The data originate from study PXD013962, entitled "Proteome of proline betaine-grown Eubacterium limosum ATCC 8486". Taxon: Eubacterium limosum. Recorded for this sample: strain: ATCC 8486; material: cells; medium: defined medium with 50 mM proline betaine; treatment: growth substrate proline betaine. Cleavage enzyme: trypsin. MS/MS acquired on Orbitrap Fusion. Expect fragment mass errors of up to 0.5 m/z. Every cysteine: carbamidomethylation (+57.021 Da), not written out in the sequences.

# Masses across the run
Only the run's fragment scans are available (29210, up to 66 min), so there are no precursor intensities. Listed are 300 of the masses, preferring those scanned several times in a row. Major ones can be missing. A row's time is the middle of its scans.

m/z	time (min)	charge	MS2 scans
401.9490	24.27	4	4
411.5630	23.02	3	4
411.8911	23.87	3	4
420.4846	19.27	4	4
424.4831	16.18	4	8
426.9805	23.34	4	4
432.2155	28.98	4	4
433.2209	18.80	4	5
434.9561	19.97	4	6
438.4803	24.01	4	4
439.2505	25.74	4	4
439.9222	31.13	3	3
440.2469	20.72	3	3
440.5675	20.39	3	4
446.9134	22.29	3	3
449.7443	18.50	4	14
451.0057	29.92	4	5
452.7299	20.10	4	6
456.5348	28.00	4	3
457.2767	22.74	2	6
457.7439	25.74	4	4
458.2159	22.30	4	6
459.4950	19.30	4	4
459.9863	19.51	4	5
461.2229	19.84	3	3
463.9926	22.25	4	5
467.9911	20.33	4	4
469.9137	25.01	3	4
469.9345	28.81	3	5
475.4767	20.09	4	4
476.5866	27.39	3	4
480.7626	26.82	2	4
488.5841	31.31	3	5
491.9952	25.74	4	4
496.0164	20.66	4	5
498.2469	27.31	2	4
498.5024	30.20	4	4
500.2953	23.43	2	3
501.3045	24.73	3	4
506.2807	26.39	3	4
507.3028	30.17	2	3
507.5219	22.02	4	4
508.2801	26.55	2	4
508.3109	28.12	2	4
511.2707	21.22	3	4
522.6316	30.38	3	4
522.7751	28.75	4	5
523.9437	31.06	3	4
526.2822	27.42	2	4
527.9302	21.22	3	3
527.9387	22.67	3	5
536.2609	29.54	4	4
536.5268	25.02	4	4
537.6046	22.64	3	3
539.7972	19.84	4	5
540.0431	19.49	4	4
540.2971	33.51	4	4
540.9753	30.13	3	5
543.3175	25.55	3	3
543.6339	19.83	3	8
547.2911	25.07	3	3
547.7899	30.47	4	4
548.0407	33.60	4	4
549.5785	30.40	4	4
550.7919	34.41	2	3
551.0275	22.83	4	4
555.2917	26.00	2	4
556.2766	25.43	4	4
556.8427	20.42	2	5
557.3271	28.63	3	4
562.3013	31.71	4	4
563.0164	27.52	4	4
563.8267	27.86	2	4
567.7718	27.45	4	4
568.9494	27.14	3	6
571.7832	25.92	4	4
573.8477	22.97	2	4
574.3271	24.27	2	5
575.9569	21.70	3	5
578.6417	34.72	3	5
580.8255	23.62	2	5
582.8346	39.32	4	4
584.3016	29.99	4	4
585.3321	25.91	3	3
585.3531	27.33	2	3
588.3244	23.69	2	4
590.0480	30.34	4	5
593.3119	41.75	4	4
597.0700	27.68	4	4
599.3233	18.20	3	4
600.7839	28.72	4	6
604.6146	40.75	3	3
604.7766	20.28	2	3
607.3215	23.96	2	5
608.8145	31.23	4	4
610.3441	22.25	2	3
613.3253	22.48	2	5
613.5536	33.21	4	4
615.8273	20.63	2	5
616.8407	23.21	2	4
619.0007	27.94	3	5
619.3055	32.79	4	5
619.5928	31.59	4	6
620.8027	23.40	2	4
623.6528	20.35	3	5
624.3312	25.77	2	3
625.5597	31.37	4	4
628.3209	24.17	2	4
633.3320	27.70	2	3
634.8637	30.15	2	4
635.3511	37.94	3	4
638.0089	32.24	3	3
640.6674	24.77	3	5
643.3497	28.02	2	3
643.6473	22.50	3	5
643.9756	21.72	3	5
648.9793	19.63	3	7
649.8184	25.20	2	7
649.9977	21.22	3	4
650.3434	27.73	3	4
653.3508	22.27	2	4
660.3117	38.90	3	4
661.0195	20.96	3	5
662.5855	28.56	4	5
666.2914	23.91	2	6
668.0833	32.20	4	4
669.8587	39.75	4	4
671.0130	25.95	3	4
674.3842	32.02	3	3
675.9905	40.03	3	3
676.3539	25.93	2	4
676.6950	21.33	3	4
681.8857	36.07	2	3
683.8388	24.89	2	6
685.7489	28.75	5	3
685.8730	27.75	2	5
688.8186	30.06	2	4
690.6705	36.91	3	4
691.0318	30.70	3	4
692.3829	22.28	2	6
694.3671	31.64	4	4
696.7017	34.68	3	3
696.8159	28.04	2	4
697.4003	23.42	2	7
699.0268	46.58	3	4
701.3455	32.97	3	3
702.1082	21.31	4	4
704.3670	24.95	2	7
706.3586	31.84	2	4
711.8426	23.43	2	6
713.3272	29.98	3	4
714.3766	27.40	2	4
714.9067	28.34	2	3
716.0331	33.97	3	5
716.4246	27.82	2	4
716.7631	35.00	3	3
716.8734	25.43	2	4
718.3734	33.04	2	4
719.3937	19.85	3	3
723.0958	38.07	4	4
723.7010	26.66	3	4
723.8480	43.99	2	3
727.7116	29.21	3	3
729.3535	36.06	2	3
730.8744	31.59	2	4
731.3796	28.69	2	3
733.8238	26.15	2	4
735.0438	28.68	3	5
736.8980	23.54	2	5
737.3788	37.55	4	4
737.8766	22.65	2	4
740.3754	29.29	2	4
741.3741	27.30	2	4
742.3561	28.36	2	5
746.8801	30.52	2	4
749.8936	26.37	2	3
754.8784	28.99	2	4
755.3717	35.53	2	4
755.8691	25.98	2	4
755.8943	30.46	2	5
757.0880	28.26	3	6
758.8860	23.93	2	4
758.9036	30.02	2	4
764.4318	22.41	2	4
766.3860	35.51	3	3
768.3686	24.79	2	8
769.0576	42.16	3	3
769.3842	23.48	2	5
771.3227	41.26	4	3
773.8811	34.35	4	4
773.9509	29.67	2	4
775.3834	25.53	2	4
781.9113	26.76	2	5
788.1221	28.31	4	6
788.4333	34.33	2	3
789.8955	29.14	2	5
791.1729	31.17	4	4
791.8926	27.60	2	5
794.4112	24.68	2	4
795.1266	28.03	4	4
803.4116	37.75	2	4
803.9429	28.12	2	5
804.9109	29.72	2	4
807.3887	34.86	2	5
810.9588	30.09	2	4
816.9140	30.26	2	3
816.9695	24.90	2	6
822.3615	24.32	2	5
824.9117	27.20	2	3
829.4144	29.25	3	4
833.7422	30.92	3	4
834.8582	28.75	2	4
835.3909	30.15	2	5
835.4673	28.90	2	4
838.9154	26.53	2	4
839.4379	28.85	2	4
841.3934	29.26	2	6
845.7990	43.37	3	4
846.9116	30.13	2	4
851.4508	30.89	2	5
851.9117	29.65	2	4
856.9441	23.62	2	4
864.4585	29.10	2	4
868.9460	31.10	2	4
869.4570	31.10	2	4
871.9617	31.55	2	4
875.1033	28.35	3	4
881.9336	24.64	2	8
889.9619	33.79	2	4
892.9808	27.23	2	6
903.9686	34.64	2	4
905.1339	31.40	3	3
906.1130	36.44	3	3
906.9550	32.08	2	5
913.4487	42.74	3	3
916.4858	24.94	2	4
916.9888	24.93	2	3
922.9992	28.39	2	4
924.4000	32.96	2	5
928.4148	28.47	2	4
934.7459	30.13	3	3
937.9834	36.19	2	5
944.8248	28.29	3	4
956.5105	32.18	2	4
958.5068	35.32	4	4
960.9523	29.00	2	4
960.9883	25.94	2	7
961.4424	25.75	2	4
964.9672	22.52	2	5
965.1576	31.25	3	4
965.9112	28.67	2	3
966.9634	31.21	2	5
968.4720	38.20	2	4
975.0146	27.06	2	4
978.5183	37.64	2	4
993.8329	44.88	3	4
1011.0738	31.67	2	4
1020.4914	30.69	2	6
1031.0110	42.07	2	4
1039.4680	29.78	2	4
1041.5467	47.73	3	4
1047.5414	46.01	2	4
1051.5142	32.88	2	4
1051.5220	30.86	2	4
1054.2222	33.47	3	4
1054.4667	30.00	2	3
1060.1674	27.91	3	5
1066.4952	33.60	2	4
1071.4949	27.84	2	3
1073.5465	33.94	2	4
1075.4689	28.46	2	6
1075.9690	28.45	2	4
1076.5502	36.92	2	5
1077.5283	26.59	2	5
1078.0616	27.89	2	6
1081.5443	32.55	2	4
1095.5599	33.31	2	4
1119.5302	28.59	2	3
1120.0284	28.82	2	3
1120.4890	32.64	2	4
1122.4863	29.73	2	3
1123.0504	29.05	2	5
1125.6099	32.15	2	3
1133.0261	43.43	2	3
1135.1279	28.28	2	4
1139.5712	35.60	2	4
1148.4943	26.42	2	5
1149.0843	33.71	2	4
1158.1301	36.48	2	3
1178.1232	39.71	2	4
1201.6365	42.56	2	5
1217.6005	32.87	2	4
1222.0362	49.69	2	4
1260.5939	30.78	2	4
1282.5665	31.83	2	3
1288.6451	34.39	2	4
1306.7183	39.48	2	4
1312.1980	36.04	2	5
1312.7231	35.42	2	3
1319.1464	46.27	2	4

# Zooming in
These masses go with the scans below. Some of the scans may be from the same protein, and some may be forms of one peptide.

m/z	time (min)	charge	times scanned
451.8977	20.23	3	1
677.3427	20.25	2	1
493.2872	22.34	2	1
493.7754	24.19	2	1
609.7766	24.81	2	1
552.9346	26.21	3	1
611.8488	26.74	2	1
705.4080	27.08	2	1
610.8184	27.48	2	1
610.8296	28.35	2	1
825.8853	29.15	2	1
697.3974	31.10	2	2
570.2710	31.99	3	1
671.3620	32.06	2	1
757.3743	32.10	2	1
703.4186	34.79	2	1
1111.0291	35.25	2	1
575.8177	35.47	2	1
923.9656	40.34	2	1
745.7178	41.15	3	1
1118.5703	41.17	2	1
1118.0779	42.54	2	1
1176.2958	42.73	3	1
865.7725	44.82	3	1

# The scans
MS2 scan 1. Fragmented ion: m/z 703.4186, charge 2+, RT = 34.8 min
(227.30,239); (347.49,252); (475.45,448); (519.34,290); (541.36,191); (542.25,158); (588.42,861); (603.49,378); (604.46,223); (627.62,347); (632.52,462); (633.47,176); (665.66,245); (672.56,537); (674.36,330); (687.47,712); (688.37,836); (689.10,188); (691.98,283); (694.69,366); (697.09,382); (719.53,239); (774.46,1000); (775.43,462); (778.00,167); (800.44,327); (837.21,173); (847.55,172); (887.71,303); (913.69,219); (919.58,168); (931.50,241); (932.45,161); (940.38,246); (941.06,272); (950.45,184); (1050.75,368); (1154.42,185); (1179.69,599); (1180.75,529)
Top hit: ILEYISVLQLSK
ID confidence: near certain
Not ruled out: none
Protein: Lon protease (lon, A0ABT5ULE0)
Annotated peaks:
| m/z | ion |
|---|---|
| 227.30 | b2 |
| 347.49 | y3 |
| 475.45 | y4 |
| 519.34 | b4 |
| 588.42 | y5 |
| 632.52 | b5 |
| 633.47 | b5 13C |
| 687.47 | y6 |
| 694.69 | parent-H2O^2+ |
| 719.53 | b6 |
| 774.46 | y7 |
| 775.43 | y7 13C |
| 800.44 | b7-H2O |
| 887.71 | y8 |
| 913.69 | b8-H2O |
| 931.50 | b8 |
| 932.45 | b8 13C |
| 1050.75 | y9 |
| 1179.69 | y10 |
| 1180.75 | y10 13C |

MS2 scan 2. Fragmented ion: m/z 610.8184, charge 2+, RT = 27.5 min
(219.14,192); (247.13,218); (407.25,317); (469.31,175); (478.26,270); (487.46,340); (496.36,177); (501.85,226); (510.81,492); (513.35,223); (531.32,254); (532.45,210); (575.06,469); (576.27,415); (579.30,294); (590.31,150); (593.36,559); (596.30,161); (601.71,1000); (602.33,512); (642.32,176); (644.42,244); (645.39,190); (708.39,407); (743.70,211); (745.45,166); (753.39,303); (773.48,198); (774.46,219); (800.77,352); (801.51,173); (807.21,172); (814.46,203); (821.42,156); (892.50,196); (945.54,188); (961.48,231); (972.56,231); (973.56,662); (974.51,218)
Top hit: SIQALETAMTR
ID confidence: near certain
Not ruled out: none
Protein: Lon protease (lon, A0ABT5ULE0)
Annotated peaks:
| m/z | ion |
|---|---|
| 407.25 | y3 |
| 478.26 | y4 |
| 496.36 | b5-NH3 |
| 510.81 | y9^2+ |
| 513.35 | b5 |
| 579.30 | y5 |
| 601.71 | parent-H2O^2+ |
| 642.32 | b6 |
| 708.39 | y6 |
| 814.46 | b8 |
| 821.42 | y7 |
| 892.50 | y8 |
| 945.54 | b9 |

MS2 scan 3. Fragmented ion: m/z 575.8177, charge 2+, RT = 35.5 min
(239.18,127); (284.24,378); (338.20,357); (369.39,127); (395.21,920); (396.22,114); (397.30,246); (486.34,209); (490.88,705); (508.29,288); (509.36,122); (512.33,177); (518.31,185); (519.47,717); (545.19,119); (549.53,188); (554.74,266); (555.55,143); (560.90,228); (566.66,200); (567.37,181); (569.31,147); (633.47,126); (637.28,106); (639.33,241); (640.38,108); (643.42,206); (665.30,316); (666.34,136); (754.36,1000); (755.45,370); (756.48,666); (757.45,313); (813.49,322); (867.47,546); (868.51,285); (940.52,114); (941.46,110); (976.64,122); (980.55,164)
Top hit: GLLLDMIGYR
ID confidence: near certain
Not ruled out: none
Protein: TetR/AcrR family transcriptional regulator (PTZ04_12685, A0ABT5UTE0)
Annotated peaks:
| m/z | ion |
|---|---|
| 284.24 | b3 |
| 338.20 | y2 |
| 395.21 | y3 |
| 396.22 | y3 13C |
| 397.30 | b4 |
| 490.88 | y8^2+ |
| 508.29 | y4 |
| 509.36 | y4 13C |
| 512.33 | b5 |
| 566.66 | parent-H2O^2+ |
| 639.33 | y5 |
| 640.38 | y5 13C |
| 643.42 | b6 |
| 754.36 | y6 |
| 755.45 | y6 13C |
| 756.48 | b7 |
| 757.45 | b7 13C |
| 813.49 | b8 |
| 867.47 | y7 |
| 868.51 | y7 13C |
| 976.64 | b9 |
| 980.55 | y8 |

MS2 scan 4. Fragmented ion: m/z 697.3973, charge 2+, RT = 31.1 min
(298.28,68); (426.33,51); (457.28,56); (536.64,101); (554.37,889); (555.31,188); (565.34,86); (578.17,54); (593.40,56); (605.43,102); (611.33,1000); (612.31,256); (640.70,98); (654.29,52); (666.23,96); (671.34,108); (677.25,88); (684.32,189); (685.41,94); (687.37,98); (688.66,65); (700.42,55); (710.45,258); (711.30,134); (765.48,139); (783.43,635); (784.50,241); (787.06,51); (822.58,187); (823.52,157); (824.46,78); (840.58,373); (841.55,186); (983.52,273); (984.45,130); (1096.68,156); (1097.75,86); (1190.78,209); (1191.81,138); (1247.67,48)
Top hit: SPILCLVGPPGVGK
ID confidence: near certain
Not ruled out: none
Protein: Lon protease (lon, A0ABT5ULE0)
Annotated peaks:
| m/z | ion |
|---|---|
| 298.28 | b3 |
| 457.28 | y5 |
| 554.37 | y6 |
| 555.31 | y6 13C |
| 593.40 | y7-H2O |
| 605.43 | y12^2+ |
| 611.33 | y7 |
| 612.31 | y7 13C |
| 684.32 | b6 |
| 685.41 | b6 13C |
| 688.66 | parent-H2O^2+ |
| 710.45 | y8 |
| 711.30 | y8 13C |
| 765.48 | b7-H2O |
| 783.43 | b7 |
| 784.50 | b7 13C |
| 822.58 | b8-H2O |
| 823.52 | y9 |
| 824.46 | y9 13C |
| 840.58 | b8 |
| 841.55 | b8 13C |
| 983.52 | y10 |
| 984.45 | y10 13C |
| 1096.68 | y11 |
| 1097.75 | y11 13C |
| 1190.78 | b12 |
| 1191.81 | b12 13C |
| 1247.67 | b13 |

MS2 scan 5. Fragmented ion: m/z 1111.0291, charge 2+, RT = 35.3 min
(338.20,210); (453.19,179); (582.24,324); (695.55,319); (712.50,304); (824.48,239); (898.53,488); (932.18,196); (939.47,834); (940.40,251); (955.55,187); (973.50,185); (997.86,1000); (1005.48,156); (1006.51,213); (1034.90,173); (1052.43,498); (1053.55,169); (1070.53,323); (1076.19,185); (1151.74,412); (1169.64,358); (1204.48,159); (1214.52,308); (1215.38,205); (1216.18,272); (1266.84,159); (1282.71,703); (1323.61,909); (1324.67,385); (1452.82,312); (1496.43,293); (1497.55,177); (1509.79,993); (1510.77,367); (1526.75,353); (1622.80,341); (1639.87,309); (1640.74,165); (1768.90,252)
Top hit: VIQEELGEGDVIDEIEDYR
ID confidence: near certain
Not ruled out: none
Protein: Lon protease (lon, A0ABT5ULE0)
Annotated peaks:
| m/z | ion |
|---|---|
| 338.20 | y2 |
| 453.19 | y3 |
| 582.24 | y4 |
| 695.55 | y5 or b6-NH3 |
| 712.50 | b6 |
| 824.48 | y6 |
| 898.53 | b8 |
| 932.18 | y16-H2O^2+ |
| 939.47 | y7 |
| 940.40 | y7 13C |
| 955.55 | b9 |
| 1052.43 | y8 |
| 1070.53 | b10 |
| 1151.74 | y9 |
| 1169.64 | b11 |
| 1266.84 | y10 |
| 1282.71 | b12 |
| 1323.61 | y11 |
| 1324.67 | y11 13C |
| 1452.82 | y12 |
| 1509.79 | y13 |
| 1510.77 | y13 13C |
| 1526.75 | b14 |
| 1622.80 | y14 |
| 1639.87 | b15 |
| 1640.74 | b15 13C |
| 1768.90 | b16 |

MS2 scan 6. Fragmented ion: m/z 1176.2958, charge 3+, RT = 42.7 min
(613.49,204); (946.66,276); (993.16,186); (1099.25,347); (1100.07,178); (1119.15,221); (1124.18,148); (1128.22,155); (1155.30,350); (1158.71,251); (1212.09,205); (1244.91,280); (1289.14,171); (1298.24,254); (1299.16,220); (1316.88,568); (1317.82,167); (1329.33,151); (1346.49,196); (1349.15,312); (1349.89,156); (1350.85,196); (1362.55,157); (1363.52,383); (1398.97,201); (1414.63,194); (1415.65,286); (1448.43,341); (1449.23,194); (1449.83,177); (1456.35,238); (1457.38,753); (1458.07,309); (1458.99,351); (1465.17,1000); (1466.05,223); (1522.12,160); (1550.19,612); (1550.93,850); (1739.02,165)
Top hit: DGPSAGITMTTALISALTGKPVPQNLAMTGEITLR at M+1
ID confidence: likely
Not ruled out: none
Protein: Lon protease (lon, A0ABT5ULE0), if the peptide is right
Annotated peaks:
| m/z | ion |
|---|---|
| 613.49 | y5-H2O |
| 1099.25 | y21^2+ |
| 1212.09 | y23^2+ or b25^2+ |
| 1298.24 | y25^2+ |
| 1346.49 | y12 |
| 1349.15 | y26^2+ |
| 1414.63 | y27^2+ |
| 1448.43 | b30^2+ |
| 1465.17 | y28^2+ |
| 1550.19 | y30^2+ |

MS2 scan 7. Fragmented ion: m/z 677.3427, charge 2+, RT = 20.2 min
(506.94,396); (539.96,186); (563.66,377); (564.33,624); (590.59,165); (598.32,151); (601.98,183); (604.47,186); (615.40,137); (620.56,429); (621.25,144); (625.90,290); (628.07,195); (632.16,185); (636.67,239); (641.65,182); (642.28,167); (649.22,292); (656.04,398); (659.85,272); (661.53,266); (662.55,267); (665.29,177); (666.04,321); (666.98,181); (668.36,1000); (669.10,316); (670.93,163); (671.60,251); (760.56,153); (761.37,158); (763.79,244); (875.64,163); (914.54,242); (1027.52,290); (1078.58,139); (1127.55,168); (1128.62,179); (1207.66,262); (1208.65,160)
Top hit: ILDHDHYALEK
ID confidence: near certain
Not ruled out: none
Protein: Lon protease (lon, A0ABT5ULE0)
Annotated peaks:
| m/z | ion |
|---|---|
| 506.94 | y8^2+ |
| 539.96 | b9^2+ |
| 564.33 | y9^2+ |
| 604.47 | b10^2+ |
| 620.56 | y10^2+ |
| 668.36 | parent-H2O^2+ |
| 760.56 | y6 |
| 875.64 | y7 |
| 1078.58 | b9 |
| 1127.55 | y9 |
| 1207.66 | b10 |
| 1208.65 | b10 13C |

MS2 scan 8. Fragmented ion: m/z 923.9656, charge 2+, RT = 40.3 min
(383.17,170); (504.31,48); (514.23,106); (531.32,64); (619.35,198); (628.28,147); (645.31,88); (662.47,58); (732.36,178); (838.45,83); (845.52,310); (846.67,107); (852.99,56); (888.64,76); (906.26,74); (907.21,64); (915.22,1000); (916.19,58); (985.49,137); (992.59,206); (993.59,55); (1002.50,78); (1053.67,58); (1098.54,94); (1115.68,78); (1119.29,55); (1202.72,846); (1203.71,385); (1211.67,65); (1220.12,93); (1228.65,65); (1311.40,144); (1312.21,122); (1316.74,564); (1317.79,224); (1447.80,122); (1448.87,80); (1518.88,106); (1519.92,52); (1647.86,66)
Top hit: QAEAMNPLFLLDEIDK
ID confidence: near certain
Not ruled out: none
Protein: Lon protease (lon, A0ABT5ULE0)
Annotated peaks:
| m/z | ion |
|---|---|
| 383.17 | b4-NH3 |
| 504.31 | y4 |
| 514.23 | b5-NH3 |
| 531.32 | b5 |
| 619.35 | y5 |
| 628.28 | b6-NH3 |
| 645.31 | b6 |
| 732.36 | y6 |
| 838.45 | b8-NH3 |
| 845.52 | y7 |
| 846.67 | y7 13C |
| 915.22 | parent-H2O^2+ |
| 985.49 | b9-NH3 |
| 992.59 | y8 |
| 993.59 | y8 13C |
| 1002.50 | b9 |
| 1098.54 | b10-NH3 |
| 1115.68 | b10 |
| 1202.72 | y10 |
| 1203.71 | y10 13C |
| 1211.67 | b11-NH3 |
| 1228.65 | b11 |
| 1316.74 | y11 |
| 1317.79 | y11 13C |
| 1447.80 | y12 |
| 1448.87 | y12 13C |
| 1518.88 | y13 |
| 1519.92 | y13 13C |
| 1647.86 | y14 |

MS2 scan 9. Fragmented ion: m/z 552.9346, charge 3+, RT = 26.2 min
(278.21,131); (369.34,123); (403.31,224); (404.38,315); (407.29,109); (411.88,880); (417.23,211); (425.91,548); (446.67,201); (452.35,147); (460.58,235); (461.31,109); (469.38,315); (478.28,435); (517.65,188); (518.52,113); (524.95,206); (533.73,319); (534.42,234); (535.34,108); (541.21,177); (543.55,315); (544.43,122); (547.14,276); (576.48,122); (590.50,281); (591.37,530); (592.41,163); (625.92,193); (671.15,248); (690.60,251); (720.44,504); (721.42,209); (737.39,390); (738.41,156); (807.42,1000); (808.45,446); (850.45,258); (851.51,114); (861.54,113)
Top hit: IGDHAENISELAEMK
ID confidence: near certain
Not ruled out: none
Protein: Na/Pi cotransporter family protein (PTZ04_04880, A0ABT5UKY7)
Annotated peaks:
| m/z | ion |
|---|---|
| 278.21 | y2 |
| 369.34 | b7^2+ |
| 404.38 | y7^2+ |
| 407.29 | y3 |
| 425.91 | b8^2+ |
| 469.38 | b9^2+ |
| 478.28 | y4 |
| 524.95 | b10-H2O^2+ |
| 533.73 | b10^2+ |
| 547.14 | parent-H2O^3+ |
| 590.50 | b11^2+ |
| 591.37 | y5 |
| 592.41 | y5 13C |
| 625.92 | b12^2+ |
| 690.60 | b13^2+ |
| 720.44 | y6 |
| 721.42 | y6 13C |
| 737.39 | b7 |
| 738.41 | b7 13C |
| 807.42 | y7 |
| 808.45 | y7 13C |
| 850.45 | b8 |
| 851.51 | b8 13C |

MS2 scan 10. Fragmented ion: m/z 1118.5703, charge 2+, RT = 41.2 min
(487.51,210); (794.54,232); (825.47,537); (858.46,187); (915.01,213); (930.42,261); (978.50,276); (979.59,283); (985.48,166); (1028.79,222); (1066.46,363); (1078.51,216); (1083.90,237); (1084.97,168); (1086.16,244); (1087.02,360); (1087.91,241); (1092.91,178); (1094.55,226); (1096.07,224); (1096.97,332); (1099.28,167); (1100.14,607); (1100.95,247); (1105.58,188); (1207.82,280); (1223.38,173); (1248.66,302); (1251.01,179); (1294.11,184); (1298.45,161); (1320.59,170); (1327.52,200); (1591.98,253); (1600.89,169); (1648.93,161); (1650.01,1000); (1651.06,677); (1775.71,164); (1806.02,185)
Top hit: DLEEVPDMVLDALN[Deamidated]IHPVSK at M+1
ID confidence: long shot
Not ruled out: none
Protein: Lon protease (lon, A0ABT5ULE0), if the peptide is right
Annotated peaks:
| m/z | ion |
|---|---|
| 487.51 | b4 |
| 825.47 | y15^2+ |
| 979.59 | y9 |
| 1028.79 | b9 |
| 1094.55 | y10 |
| 1207.82 | y11 |
| 1327.52 | b12 |
| 1650.01 | y15 |
| 1651.06 | y15 13C |
| 1806.02 | b16 |

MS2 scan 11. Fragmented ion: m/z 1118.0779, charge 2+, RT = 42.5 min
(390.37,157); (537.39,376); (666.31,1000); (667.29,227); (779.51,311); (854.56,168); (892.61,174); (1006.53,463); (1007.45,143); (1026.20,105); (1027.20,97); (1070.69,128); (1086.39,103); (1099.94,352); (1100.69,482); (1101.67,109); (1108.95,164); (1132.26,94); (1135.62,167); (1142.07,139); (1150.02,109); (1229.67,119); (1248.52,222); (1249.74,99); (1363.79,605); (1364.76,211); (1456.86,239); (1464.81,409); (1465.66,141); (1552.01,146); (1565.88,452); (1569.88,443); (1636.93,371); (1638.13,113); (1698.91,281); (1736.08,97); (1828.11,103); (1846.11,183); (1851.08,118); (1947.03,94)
Top hit: IALSDVATTDLENLIEFTNR
ID confidence: near certain
Not ruled out: none
Protein: Na/Pi cotransporter family protein (PTZ04_04880, A0ABT5UKY7)
Annotated peaks:
| m/z | ion |
|---|---|
| 390.37 | y3 |
| 537.39 | y4 |
| 666.31 | y5 |
| 667.29 | y5 13C |
| 779.51 | y6 |
| 854.56 | b9-H2O |
| 892.61 | y7 |
| 1006.53 | y8 |
| 1007.45 | y8 13C |
| 1026.20 | y18^2+ |
| 1100.69 | b11 |
| 1101.67 | b11 13C |
| 1108.95 | parent-H2O^2+ |
| 1135.62 | y9 |
| 1229.67 | b12 |
| 1363.79 | y11 |
| 1364.76 | y11 13C |
| 1456.86 | b14 |
| 1464.81 | y12 |
| 1465.66 | y12 13C |
| 1552.01 | b15-H2O |
| 1565.88 | y13 |
| 1569.88 | b15 |
| 1636.93 | y14 |
| 1638.13 | y14 13C |
| 1698.91 | b16 |
| 1736.08 | y15 |
| 1828.11 | b17-H2O |
| 1846.11 | b17 |
| 1851.08 | y16 |
| 1947.03 | b18 |

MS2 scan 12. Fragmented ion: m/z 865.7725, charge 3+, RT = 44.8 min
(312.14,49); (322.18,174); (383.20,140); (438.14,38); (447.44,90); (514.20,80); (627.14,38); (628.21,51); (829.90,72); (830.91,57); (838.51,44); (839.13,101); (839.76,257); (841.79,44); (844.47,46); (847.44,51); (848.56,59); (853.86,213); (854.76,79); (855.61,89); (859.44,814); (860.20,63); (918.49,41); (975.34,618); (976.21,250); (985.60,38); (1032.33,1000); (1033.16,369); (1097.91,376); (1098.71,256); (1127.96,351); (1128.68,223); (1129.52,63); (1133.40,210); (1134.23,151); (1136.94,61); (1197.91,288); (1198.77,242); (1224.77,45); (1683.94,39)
Top hit: QAEAMNPLFLLDEIDKLSQDFR at M+2
ID confidence: very likely
Not ruled out: none
Protein: Lon protease (lon, A0ABT5ULE0)
Annotated peaks:
| m/z | ion |
|---|---|
| 312.14 | b3-NH3 |
| 322.18 | y2 |
| 383.20 | b4-NH3 or y6^2+ |
| 447.44 | y7^2+ |
| 514.20 | b5-NH3 |
| 627.14 | b6-H2O |
| 628.21 | b6-NH3 |
| 838.51 | b8-NH3 |
| 841.79 | b15-H2O^2+ |
| 855.61 | b8 |
| 859.44 | parent-H2O^3+ |
| 975.34 | y16^2+ |
| 985.60 | b9-NH3 |
| 1032.33 | y17^2+ |
| 1097.91 | y18^2+ |
| 1127.96 | b20-H2O^2+ or b20-NH3^2+ |
| 1133.40 | y19^2+ |
| 1136.94 | b20^2+ |
| 1197.91 | y20^2+ |
| 1683.94 | b15-NH3 |

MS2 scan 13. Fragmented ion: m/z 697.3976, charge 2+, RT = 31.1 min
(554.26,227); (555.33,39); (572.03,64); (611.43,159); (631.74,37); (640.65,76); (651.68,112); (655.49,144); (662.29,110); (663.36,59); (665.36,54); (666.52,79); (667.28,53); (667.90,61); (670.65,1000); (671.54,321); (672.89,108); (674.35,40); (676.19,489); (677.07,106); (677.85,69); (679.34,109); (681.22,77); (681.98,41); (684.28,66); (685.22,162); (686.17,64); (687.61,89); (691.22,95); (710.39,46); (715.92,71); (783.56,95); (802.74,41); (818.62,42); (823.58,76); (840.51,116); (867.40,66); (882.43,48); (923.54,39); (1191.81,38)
Same precursor as scan 4 and at about the same time. Shared peaks include scan 4's b7, b8, y6, y7, y8 and y9.
Top hit: SPILCLVGPPGVGK
ID confidence: very likely
Not ruled out: none
Protein: Lon protease (lon, A0ABT5ULE0)
Annotated peaks:
| m/z | ion |
|---|---|
| 554.26 | y6 |
| 555.33 | y6 13C |
| 611.43 | y7 |
| 666.52 | b6-H2O |
| 710.39 | y8 |
| 783.56 | b7 |
| 823.58 | y9 |
| 840.51 | b8 |
| 1191.81 | y12-H2O |

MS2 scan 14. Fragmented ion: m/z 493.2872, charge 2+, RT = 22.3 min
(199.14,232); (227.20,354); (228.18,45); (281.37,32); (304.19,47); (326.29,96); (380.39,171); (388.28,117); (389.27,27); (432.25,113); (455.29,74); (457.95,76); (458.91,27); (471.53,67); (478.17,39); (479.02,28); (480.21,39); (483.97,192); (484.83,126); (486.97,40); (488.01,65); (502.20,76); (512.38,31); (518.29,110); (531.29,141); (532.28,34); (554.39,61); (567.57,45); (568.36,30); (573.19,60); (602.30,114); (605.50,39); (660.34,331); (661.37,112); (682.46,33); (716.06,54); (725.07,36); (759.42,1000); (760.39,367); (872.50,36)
Top hit: ILVEVQER
ID confidence: near certain
Not ruled out: none
Protein: Lon protease (lon, A0ABT5ULE0)
Annotated peaks:
| m/z | ion |
|---|---|
| 199.14 | a2 |
| 227.20 | b2 |
| 304.19 | y2 |
| 326.29 | b3 |
| 380.39 | y6^2+ |
| 432.25 | y3 |
| 455.29 | b4 |
| 531.29 | y4 |
| 532.28 | y4 13C |
| 554.39 | b5 |
| 660.34 | y5 |
| 661.37 | y5 13C |
| 682.46 | b6 |
| 759.42 | y6 |
| 760.39 | y6 13C |
| 872.50 | y7 |

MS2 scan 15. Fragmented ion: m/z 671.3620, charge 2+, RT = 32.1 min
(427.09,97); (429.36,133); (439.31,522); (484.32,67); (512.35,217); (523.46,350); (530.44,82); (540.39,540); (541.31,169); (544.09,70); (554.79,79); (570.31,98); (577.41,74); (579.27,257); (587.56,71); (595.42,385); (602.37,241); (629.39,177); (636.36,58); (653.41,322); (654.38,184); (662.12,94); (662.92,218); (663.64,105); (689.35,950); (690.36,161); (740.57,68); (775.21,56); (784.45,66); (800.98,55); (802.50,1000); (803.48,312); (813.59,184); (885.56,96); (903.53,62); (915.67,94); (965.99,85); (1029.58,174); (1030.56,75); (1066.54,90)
Top hit: ALQNIISYYTR
ID confidence: near certain
Not ruled out: none
Protein: Lon protease (lon, A0ABT5ULE0)
Annotated peaks:
| m/z | ion |
|---|---|
| 439.31 | y3 |
| 512.35 | a5 |
| 540.39 | b5 |
| 541.31 | b5 13C |
| 570.31 | y9-H2O^2+ |
| 579.27 | y9^2+ |
| 602.37 | y4 |
| 653.41 | b6 |
| 689.35 | y5 |
| 690.36 | y5 13C |
| 740.57 | b7 |
| 784.45 | y6-H2O |
| 802.50 | y6 |
| 803.48 | y6 13C |
| 885.56 | b8-H2O |
| 903.53 | b8 |
| 915.67 | y7 |
| 1029.58 | y8 |
| 1030.56 | y8 13C |
| 1066.54 | b9 |

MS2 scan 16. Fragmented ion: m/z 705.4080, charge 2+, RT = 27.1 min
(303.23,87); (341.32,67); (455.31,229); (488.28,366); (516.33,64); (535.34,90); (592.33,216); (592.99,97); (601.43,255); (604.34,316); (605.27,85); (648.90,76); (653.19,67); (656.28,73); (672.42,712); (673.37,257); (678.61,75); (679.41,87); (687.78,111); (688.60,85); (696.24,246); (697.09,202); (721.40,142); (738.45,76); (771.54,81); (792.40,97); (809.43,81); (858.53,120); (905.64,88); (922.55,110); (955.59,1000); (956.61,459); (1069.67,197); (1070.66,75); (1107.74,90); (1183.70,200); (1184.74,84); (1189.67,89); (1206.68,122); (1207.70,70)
Top hit: LLNNPSVALGQVGK
ID confidence: near certain
Not ruled out: none
Protein: Na/Pi cotransporter family protein (PTZ04_04880, A0ABT5UKY7)
Annotated peaks:
| m/z | ion |
|---|---|
| 303.23 | y3 |
| 341.32 | b3 |
| 455.31 | b4 |
| 488.28 | y5 |
| 535.34 | b5-NH3 |
| 592.33 | y12^2+ |
| 601.43 | y6 |
| 648.90 | y13^2+ |
| 672.42 | y7 |
| 673.37 | y7 13C |
| 696.24 | parent-H2O^2+ |
| 721.40 | b7-NH3 |
| 738.45 | b7 |
| 771.54 | y8 |
| 792.40 | b8-NH3 |
| 809.43 | b8 |
| 858.53 | y9 |
| 905.64 | b9-NH3 |
| 922.55 | b9 |
| 955.59 | y10 |
| 956.61 | y10 13C |
| 1069.67 | y11 |
| 1070.66 | y11 13C |
| 1107.74 | b11 |
| 1183.70 | y12 |
| 1184.74 | y12 13C |
| 1189.67 | b12-NH3 |
| 1206.68 | b12 |
| 1207.70 | b12 13C |

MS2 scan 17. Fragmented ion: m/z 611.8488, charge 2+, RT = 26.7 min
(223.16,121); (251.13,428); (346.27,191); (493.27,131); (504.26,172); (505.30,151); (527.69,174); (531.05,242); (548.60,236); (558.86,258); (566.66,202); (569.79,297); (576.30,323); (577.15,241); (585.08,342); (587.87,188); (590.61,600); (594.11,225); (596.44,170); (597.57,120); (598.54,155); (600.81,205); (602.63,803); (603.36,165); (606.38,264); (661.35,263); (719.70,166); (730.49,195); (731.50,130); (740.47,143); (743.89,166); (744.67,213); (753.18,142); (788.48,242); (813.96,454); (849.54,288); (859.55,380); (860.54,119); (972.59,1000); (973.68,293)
Top hit: HLLEILTNNR
ID confidence: near certain
Not ruled out: none
Protein: Na/Pi cotransporter family protein (PTZ04_04880, A0ABT5UKY7)
Annotated peaks:
| m/z | ion |
|---|---|
| 223.16 | a2 |
| 251.13 | b2 |
| 346.27 | b3-H2O |
| 493.27 | b4 |
| 504.26 | y4 |
| 602.63 | parent-H2O^2+ |
| 606.38 | b5 |
| 730.49 | y6 |
| 859.55 | y7 |
| 860.54 | y7 13C |
| 972.59 | y8 |
| 973.68 | y8 13C |

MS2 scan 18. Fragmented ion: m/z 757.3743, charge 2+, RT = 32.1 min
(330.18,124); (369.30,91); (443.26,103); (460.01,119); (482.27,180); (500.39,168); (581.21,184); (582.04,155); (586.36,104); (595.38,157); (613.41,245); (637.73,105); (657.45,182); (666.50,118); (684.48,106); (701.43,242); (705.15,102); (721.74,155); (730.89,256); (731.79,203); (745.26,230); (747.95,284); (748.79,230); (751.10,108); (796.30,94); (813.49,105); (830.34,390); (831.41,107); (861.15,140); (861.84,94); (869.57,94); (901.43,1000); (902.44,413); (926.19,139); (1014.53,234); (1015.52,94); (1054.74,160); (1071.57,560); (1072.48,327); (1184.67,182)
Top hit: ISELGIAEDFYEK
ID confidence: near certain
Not ruled out: none
Protein: Lon protease (lon, A0ABT5ULE0)
Annotated peaks:
| m/z | ion |
|---|---|
| 330.18 | b3 |
| 443.26 | b4 |
| 482.27 | b5-H2O |
| 500.39 | b5 |
| 586.36 | y4 |
| 595.38 | b6-H2O |
| 613.41 | b6 |
| 657.45 | y11^2+ |
| 666.50 | b7-H2O |
| 684.48 | b7 |
| 701.43 | y5 |
| 813.49 | b8 |
| 830.34 | y6 |
| 831.41 | y6 13C |
| 901.43 | y7 |
| 902.44 | y7 13C |
| 1014.53 | y8 |
| 1015.52 | y8 13C |
| 1071.57 | y9 |
| 1072.48 | y9 13C |
| 1184.67 | y10 |

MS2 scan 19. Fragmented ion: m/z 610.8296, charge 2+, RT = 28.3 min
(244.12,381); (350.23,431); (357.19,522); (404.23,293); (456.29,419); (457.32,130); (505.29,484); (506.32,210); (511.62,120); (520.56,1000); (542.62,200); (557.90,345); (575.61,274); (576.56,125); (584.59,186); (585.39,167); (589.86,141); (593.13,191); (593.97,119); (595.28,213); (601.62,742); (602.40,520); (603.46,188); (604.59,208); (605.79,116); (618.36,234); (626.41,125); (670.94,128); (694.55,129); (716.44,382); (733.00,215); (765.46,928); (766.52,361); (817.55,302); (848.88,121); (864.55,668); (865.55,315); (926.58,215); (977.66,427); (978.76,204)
Top hit: DQIVFLTEQK
ID confidence: near certain
Not ruled out: none
Protein: Lon protease (lon, A0ABT5ULE0)
Annotated peaks:
| m/z | ion |
|---|---|
| 244.12 | b2 |
| 357.19 | b3 |
| 404.23 | y3 |
| 456.29 | b4 |
| 457.32 | b4 13C |
| 505.29 | y4 |
| 506.32 | y4 13C |
| 601.62 | parent-H2O^2+ |
| 618.36 | y5 |
| 716.44 | b6 |
| 765.46 | y6 |
| 766.52 | y6 13C |
| 817.55 | b7 |
| 864.55 | y7 |
| 865.55 | y7 13C |
| 977.66 | y8 |
| 978.76 | y8 13C |

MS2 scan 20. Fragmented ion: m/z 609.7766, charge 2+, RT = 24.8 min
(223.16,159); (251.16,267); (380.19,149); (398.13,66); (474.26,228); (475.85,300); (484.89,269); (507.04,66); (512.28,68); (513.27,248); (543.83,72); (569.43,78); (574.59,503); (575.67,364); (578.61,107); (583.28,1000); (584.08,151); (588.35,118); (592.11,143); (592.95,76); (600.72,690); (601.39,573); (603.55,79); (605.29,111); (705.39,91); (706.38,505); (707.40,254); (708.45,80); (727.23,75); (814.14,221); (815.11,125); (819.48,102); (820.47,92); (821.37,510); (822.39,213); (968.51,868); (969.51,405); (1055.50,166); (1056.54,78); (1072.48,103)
Top hit: YSFDTMNNVK
ID confidence: near certain
Not ruled out: none
Protein: Lon protease (lon, A0ABT5ULE0)
Annotated peaks:
| m/z | ion |
|---|---|
| 223.16 | a2 |
| 251.16 | b2 |
| 380.19 | b3-H2O |
| 398.13 | b3 |
| 474.26 | y4 |
| 475.85 | y8-H2O^2+ |
| 484.89 | y8^2+ |
| 513.27 | b4 |
| 588.35 | y5-NH3 |
| 600.72 | parent-H2O^2+ |
| 605.29 | y5 |
| 706.38 | y6 |
| 707.40 | y6 13C |
| 727.23 | b6-H2O |
| 821.37 | y7 |
| 822.39 | y7 13C |
| 968.51 | y8 |
| 969.51 | y8 13C |
| 1055.50 | y9 |
| 1056.54 | y9 13C |
| 1072.48 | b9 |

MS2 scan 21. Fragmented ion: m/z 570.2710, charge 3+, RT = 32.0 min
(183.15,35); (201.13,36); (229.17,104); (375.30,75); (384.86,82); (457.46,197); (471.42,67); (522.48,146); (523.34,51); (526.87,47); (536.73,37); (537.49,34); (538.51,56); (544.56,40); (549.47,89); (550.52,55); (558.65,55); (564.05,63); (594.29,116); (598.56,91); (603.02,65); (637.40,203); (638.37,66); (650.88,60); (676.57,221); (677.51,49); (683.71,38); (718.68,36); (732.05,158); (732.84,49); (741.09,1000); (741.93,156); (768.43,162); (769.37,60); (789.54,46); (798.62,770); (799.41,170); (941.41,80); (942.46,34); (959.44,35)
Top hit: IDEFEHGIMDFTVR
ID confidence: near certain
Not ruled out: none
Protein: Na/Pi cotransporter family protein (PTZ04_04880, A0ABT5UKY7)
Annotated peaks:
| m/z | ion |
|---|---|
| 201.13 | a2 |
| 229.17 | b2 |
| 375.30 | y3 |
| 384.86 | y6^2+ |
| 471.42 | b8^2+ |
| 522.48 | y4 |
| 523.34 | y4 13C |
| 536.73 | b9^2+ |
| 538.51 | y9^2+ |
| 594.29 | b10^2+ |
| 603.02 | y10^2+ |
| 637.40 | y5 |
| 638.37 | y5 13C |
| 676.57 | y11^2+ |
| 732.05 | y12-H2O^2+ |
| 741.09 | y12^2+ |
| 768.43 | y6 |
| 769.37 | y6 13C |
| 789.54 | y13-H2O^2+ |
| 798.62 | y13^2+ |
| 941.41 | b8 |
| 942.46 | b8 13C |

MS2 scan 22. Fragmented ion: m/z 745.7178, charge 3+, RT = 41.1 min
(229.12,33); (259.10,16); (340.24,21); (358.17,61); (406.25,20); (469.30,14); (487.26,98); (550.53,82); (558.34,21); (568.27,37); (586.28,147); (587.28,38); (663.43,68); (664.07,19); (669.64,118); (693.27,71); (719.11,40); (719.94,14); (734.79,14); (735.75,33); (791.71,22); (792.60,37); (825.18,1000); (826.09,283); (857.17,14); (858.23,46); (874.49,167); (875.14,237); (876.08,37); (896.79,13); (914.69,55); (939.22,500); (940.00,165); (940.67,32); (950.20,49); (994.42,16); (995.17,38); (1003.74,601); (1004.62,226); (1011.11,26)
Top hit: DLEEVPDMVLDALNIHPVSK at M+1
ID confidence: very likely
Not ruled out: none
Protein: Lon protease (lon, A0ABT5ULE0)
Annotated peaks:
| m/z | ion |
|---|---|
| 229.12 | b2 |
| 340.24 | b3-H2O |
| 358.17 | b3 |
| 487.26 | b4 |
| 550.53 | y15^3+ |
| 558.34 | a5 |
| 568.27 | b5-H2O |
| 586.28 | b5 |
| 587.28 | b5 13C |
| 669.64 | y18^3+ |
| 719.11 | y13^2+ |
| 825.18 | y15^2+ |
| 874.49 | y16^2+ |
| 939.22 | y17^2+ |
| 1003.74 | y18^2+ |

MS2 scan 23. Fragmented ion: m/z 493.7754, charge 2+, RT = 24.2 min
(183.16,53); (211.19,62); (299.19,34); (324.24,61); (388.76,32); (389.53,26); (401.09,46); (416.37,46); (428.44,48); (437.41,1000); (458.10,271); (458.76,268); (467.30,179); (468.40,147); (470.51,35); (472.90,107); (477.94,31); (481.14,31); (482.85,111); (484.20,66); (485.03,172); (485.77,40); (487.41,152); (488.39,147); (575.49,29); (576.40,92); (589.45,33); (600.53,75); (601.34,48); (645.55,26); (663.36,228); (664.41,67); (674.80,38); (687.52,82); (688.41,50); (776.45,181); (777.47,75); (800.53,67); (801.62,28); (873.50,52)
Top hit: LPLSCGLAR
ID confidence: near certain
Not ruled out: none
Protein: 4Fe-4S ferredoxin-type domain-containing protein (PTZ04_10285, A0ABT5UNX1)
Annotated peaks:
| m/z | ion |
|---|---|
| 183.16 | a2 |
| 211.19 | b2 |
| 324.24 | b3 |
| 388.76 | y7^2+ |
| 416.37 | y4 |
| 437.41 | y8^2+ |
| 485.03 | parent-H2O^2+ |
| 576.40 | y5 |
| 663.36 | y6 |
| 664.41 | y6 13C |
| 776.45 | y7 |
| 777.47 | y7 13C |
| 873.50 | y8 |

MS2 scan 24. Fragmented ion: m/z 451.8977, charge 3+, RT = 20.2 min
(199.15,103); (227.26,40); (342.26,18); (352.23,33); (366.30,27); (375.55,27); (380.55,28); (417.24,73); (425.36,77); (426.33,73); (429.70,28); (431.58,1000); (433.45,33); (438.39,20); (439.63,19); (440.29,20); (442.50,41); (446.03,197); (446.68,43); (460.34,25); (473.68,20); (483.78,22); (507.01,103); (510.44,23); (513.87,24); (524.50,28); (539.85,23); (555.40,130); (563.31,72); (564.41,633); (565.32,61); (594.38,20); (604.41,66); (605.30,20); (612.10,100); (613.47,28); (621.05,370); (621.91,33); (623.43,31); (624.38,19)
Same neutral mass as scan 7, at another charge and at about the same time. Recurring here: scan 7's b9^2+, b10^2+, y8^2+, y9^2+ and y10^2+.
Top hit: ILDHDHYALEK
ID confidence: near certain
Not ruled out: none
Protein: Lon protease (lon, A0ABT5ULE0)
Annotated peaks:
| m/z | ion |
|---|---|
| 199.15 | a2 |
| 227.26 | b2 |
| 342.26 | b3 |
| 366.30 | b6^2+ |
| 438.39 | y7^2+ |
| 446.03 | parent-H2O^3+ |
| 460.34 | y4 |
| 507.01 | y8^2+ |
| 539.85 | b9^2+ |
| 555.40 | y9-H2O^2+ |
| 564.41 | y9^2+ |
| 594.38 | b5 |
| 604.41 | b10^2+ |
| 612.10 | y10-H2O^2+ or y10-NH3^2+ |
| 621.05 | y10^2+ |
| 623.43 | y5 |

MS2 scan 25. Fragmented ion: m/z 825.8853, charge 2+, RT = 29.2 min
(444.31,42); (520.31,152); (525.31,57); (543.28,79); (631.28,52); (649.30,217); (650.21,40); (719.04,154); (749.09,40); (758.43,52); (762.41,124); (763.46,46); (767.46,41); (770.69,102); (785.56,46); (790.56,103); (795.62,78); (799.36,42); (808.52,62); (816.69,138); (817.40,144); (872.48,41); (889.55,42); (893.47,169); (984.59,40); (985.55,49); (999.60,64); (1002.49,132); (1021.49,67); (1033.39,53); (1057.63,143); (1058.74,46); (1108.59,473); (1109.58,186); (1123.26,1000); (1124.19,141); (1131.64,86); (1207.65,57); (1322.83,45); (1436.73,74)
Top hit: TLNDVSQMIETEDR
ID confidence: near certain
Not ruled out: none
Protein: Na/Pi cotransporter family protein (PTZ04_04880, A0ABT5UKY7)
Annotated peaks:
| m/z | ion |
|---|---|
| 444.31 | b4 |
| 520.31 | y4 |
| 525.31 | b5-H2O |
| 543.28 | b5 |
| 631.28 | y5-H2O |
| 649.30 | y5 |
| 650.21 | y5 13C |
| 719.04 | y12^2+ |
| 758.43 | b7 |
| 762.41 | y6 |
| 763.46 | y6 13C |
| 816.69 | parent-H2O^2+ |
| 872.48 | b8-NH3 |
| 889.55 | b8 |
| 893.47 | y7 |
| 984.59 | b9-H2O |
| 985.55 | b9-NH3 |
| 1002.49 | b9 |
| 1021.49 | y8 |
| 1108.59 | y9 |
| 1109.58 | y9 13C |
| 1131.64 | b10 |
| 1207.65 | y10 |
| 1436.73 | y12 |

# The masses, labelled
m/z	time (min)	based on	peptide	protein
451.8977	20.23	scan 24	ILDHDHYALEK	lon
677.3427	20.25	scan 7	ILDHDHYALEK	lon
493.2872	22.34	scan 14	ILVEVQER	lon
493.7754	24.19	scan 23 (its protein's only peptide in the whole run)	LPLSCGLAR	4Fe-4S ferredoxin-type domain-containing protein (A0ABT5UNX1) (rests on one peptide)
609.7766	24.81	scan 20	YSFDTMNNVK	lon
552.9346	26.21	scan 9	IGDHAENISELAEMK	Na/Pi cotransporter family protein (A0ABT5UKY7)
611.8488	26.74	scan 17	HLLEILTNNR	Na/Pi cotransporter family protein (A0ABT5UKY7)
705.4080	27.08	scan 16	LLNNPSVALGQVGK	Na/Pi cotransporter family protein (A0ABT5UKY7)
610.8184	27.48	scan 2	SIQALETAMTR	lon
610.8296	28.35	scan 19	DQIVFLTEQK	lon
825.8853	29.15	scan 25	TLNDVSQMIETEDR	Na/Pi cotransporter family protein (A0ABT5UKY7)
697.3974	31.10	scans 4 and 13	SPILCLVGPPGVGK	lon
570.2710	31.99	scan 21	IDEFEHGIMDFTVR	Na/Pi cotransporter family protein (A0ABT5UKY7)
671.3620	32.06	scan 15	ALQNIISYYTR	lon
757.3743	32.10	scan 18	ISELGIAEDFYEK	lon
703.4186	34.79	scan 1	ILEYISVLQLSK	lon
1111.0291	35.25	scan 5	VIQEELGEGDVIDEIEDYR	lon
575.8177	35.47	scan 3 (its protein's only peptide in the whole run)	GLLLDMIGYR	TetR/AcrR family transcriptional regulator (A0ABT5UTE0) (rests on one peptide)
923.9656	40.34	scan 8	QAEAMNPLFLLDEIDK	lon
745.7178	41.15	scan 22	DLEEVPDMVLDALNIHPVSK at M+1	lon
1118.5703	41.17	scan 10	DLEEVPDMVLDALN[Deamidated]IHPVSK at M+1 (only a guess)	lon, if the peptide is right
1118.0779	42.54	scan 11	IALSDVATTDLENLIEFTNR	Na/Pi cotransporter family protein (A0ABT5UKY7)
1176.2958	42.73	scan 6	DGPSAGITMTTALISALTGKPVPQNLAMTGEITLR at M+1 (uncertain)	lon, if the peptide is right
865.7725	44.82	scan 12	QAEAMNPLFLLDEIDKLSQDFR at M+2	lon

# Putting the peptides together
- Scans 1, 2, 4, 5, 7, 8, 12, 13, 14, 15, 18, 19, 20, 22 and 24: 13 peptides of Lon protease (lon, A0ABT5ULE0). These scans cover residues 56-76, 110-117, 256-274, 338-348, 353-364, 368-381, 431-452, 547-557, 603-612, 668-680 and 762-781 of its 794 residues. Scans 6 and 10 may belong here too.
- Scans 9, 11, 16, 17, 21 and 25: 6 peptides of Na/Pi cotransporter family protein (PTZ04_04880, A0ABT5UKY7). These scans cover residues 37-46, 349-362, 400-413, 440-454 and 459-492 of its 571 residues.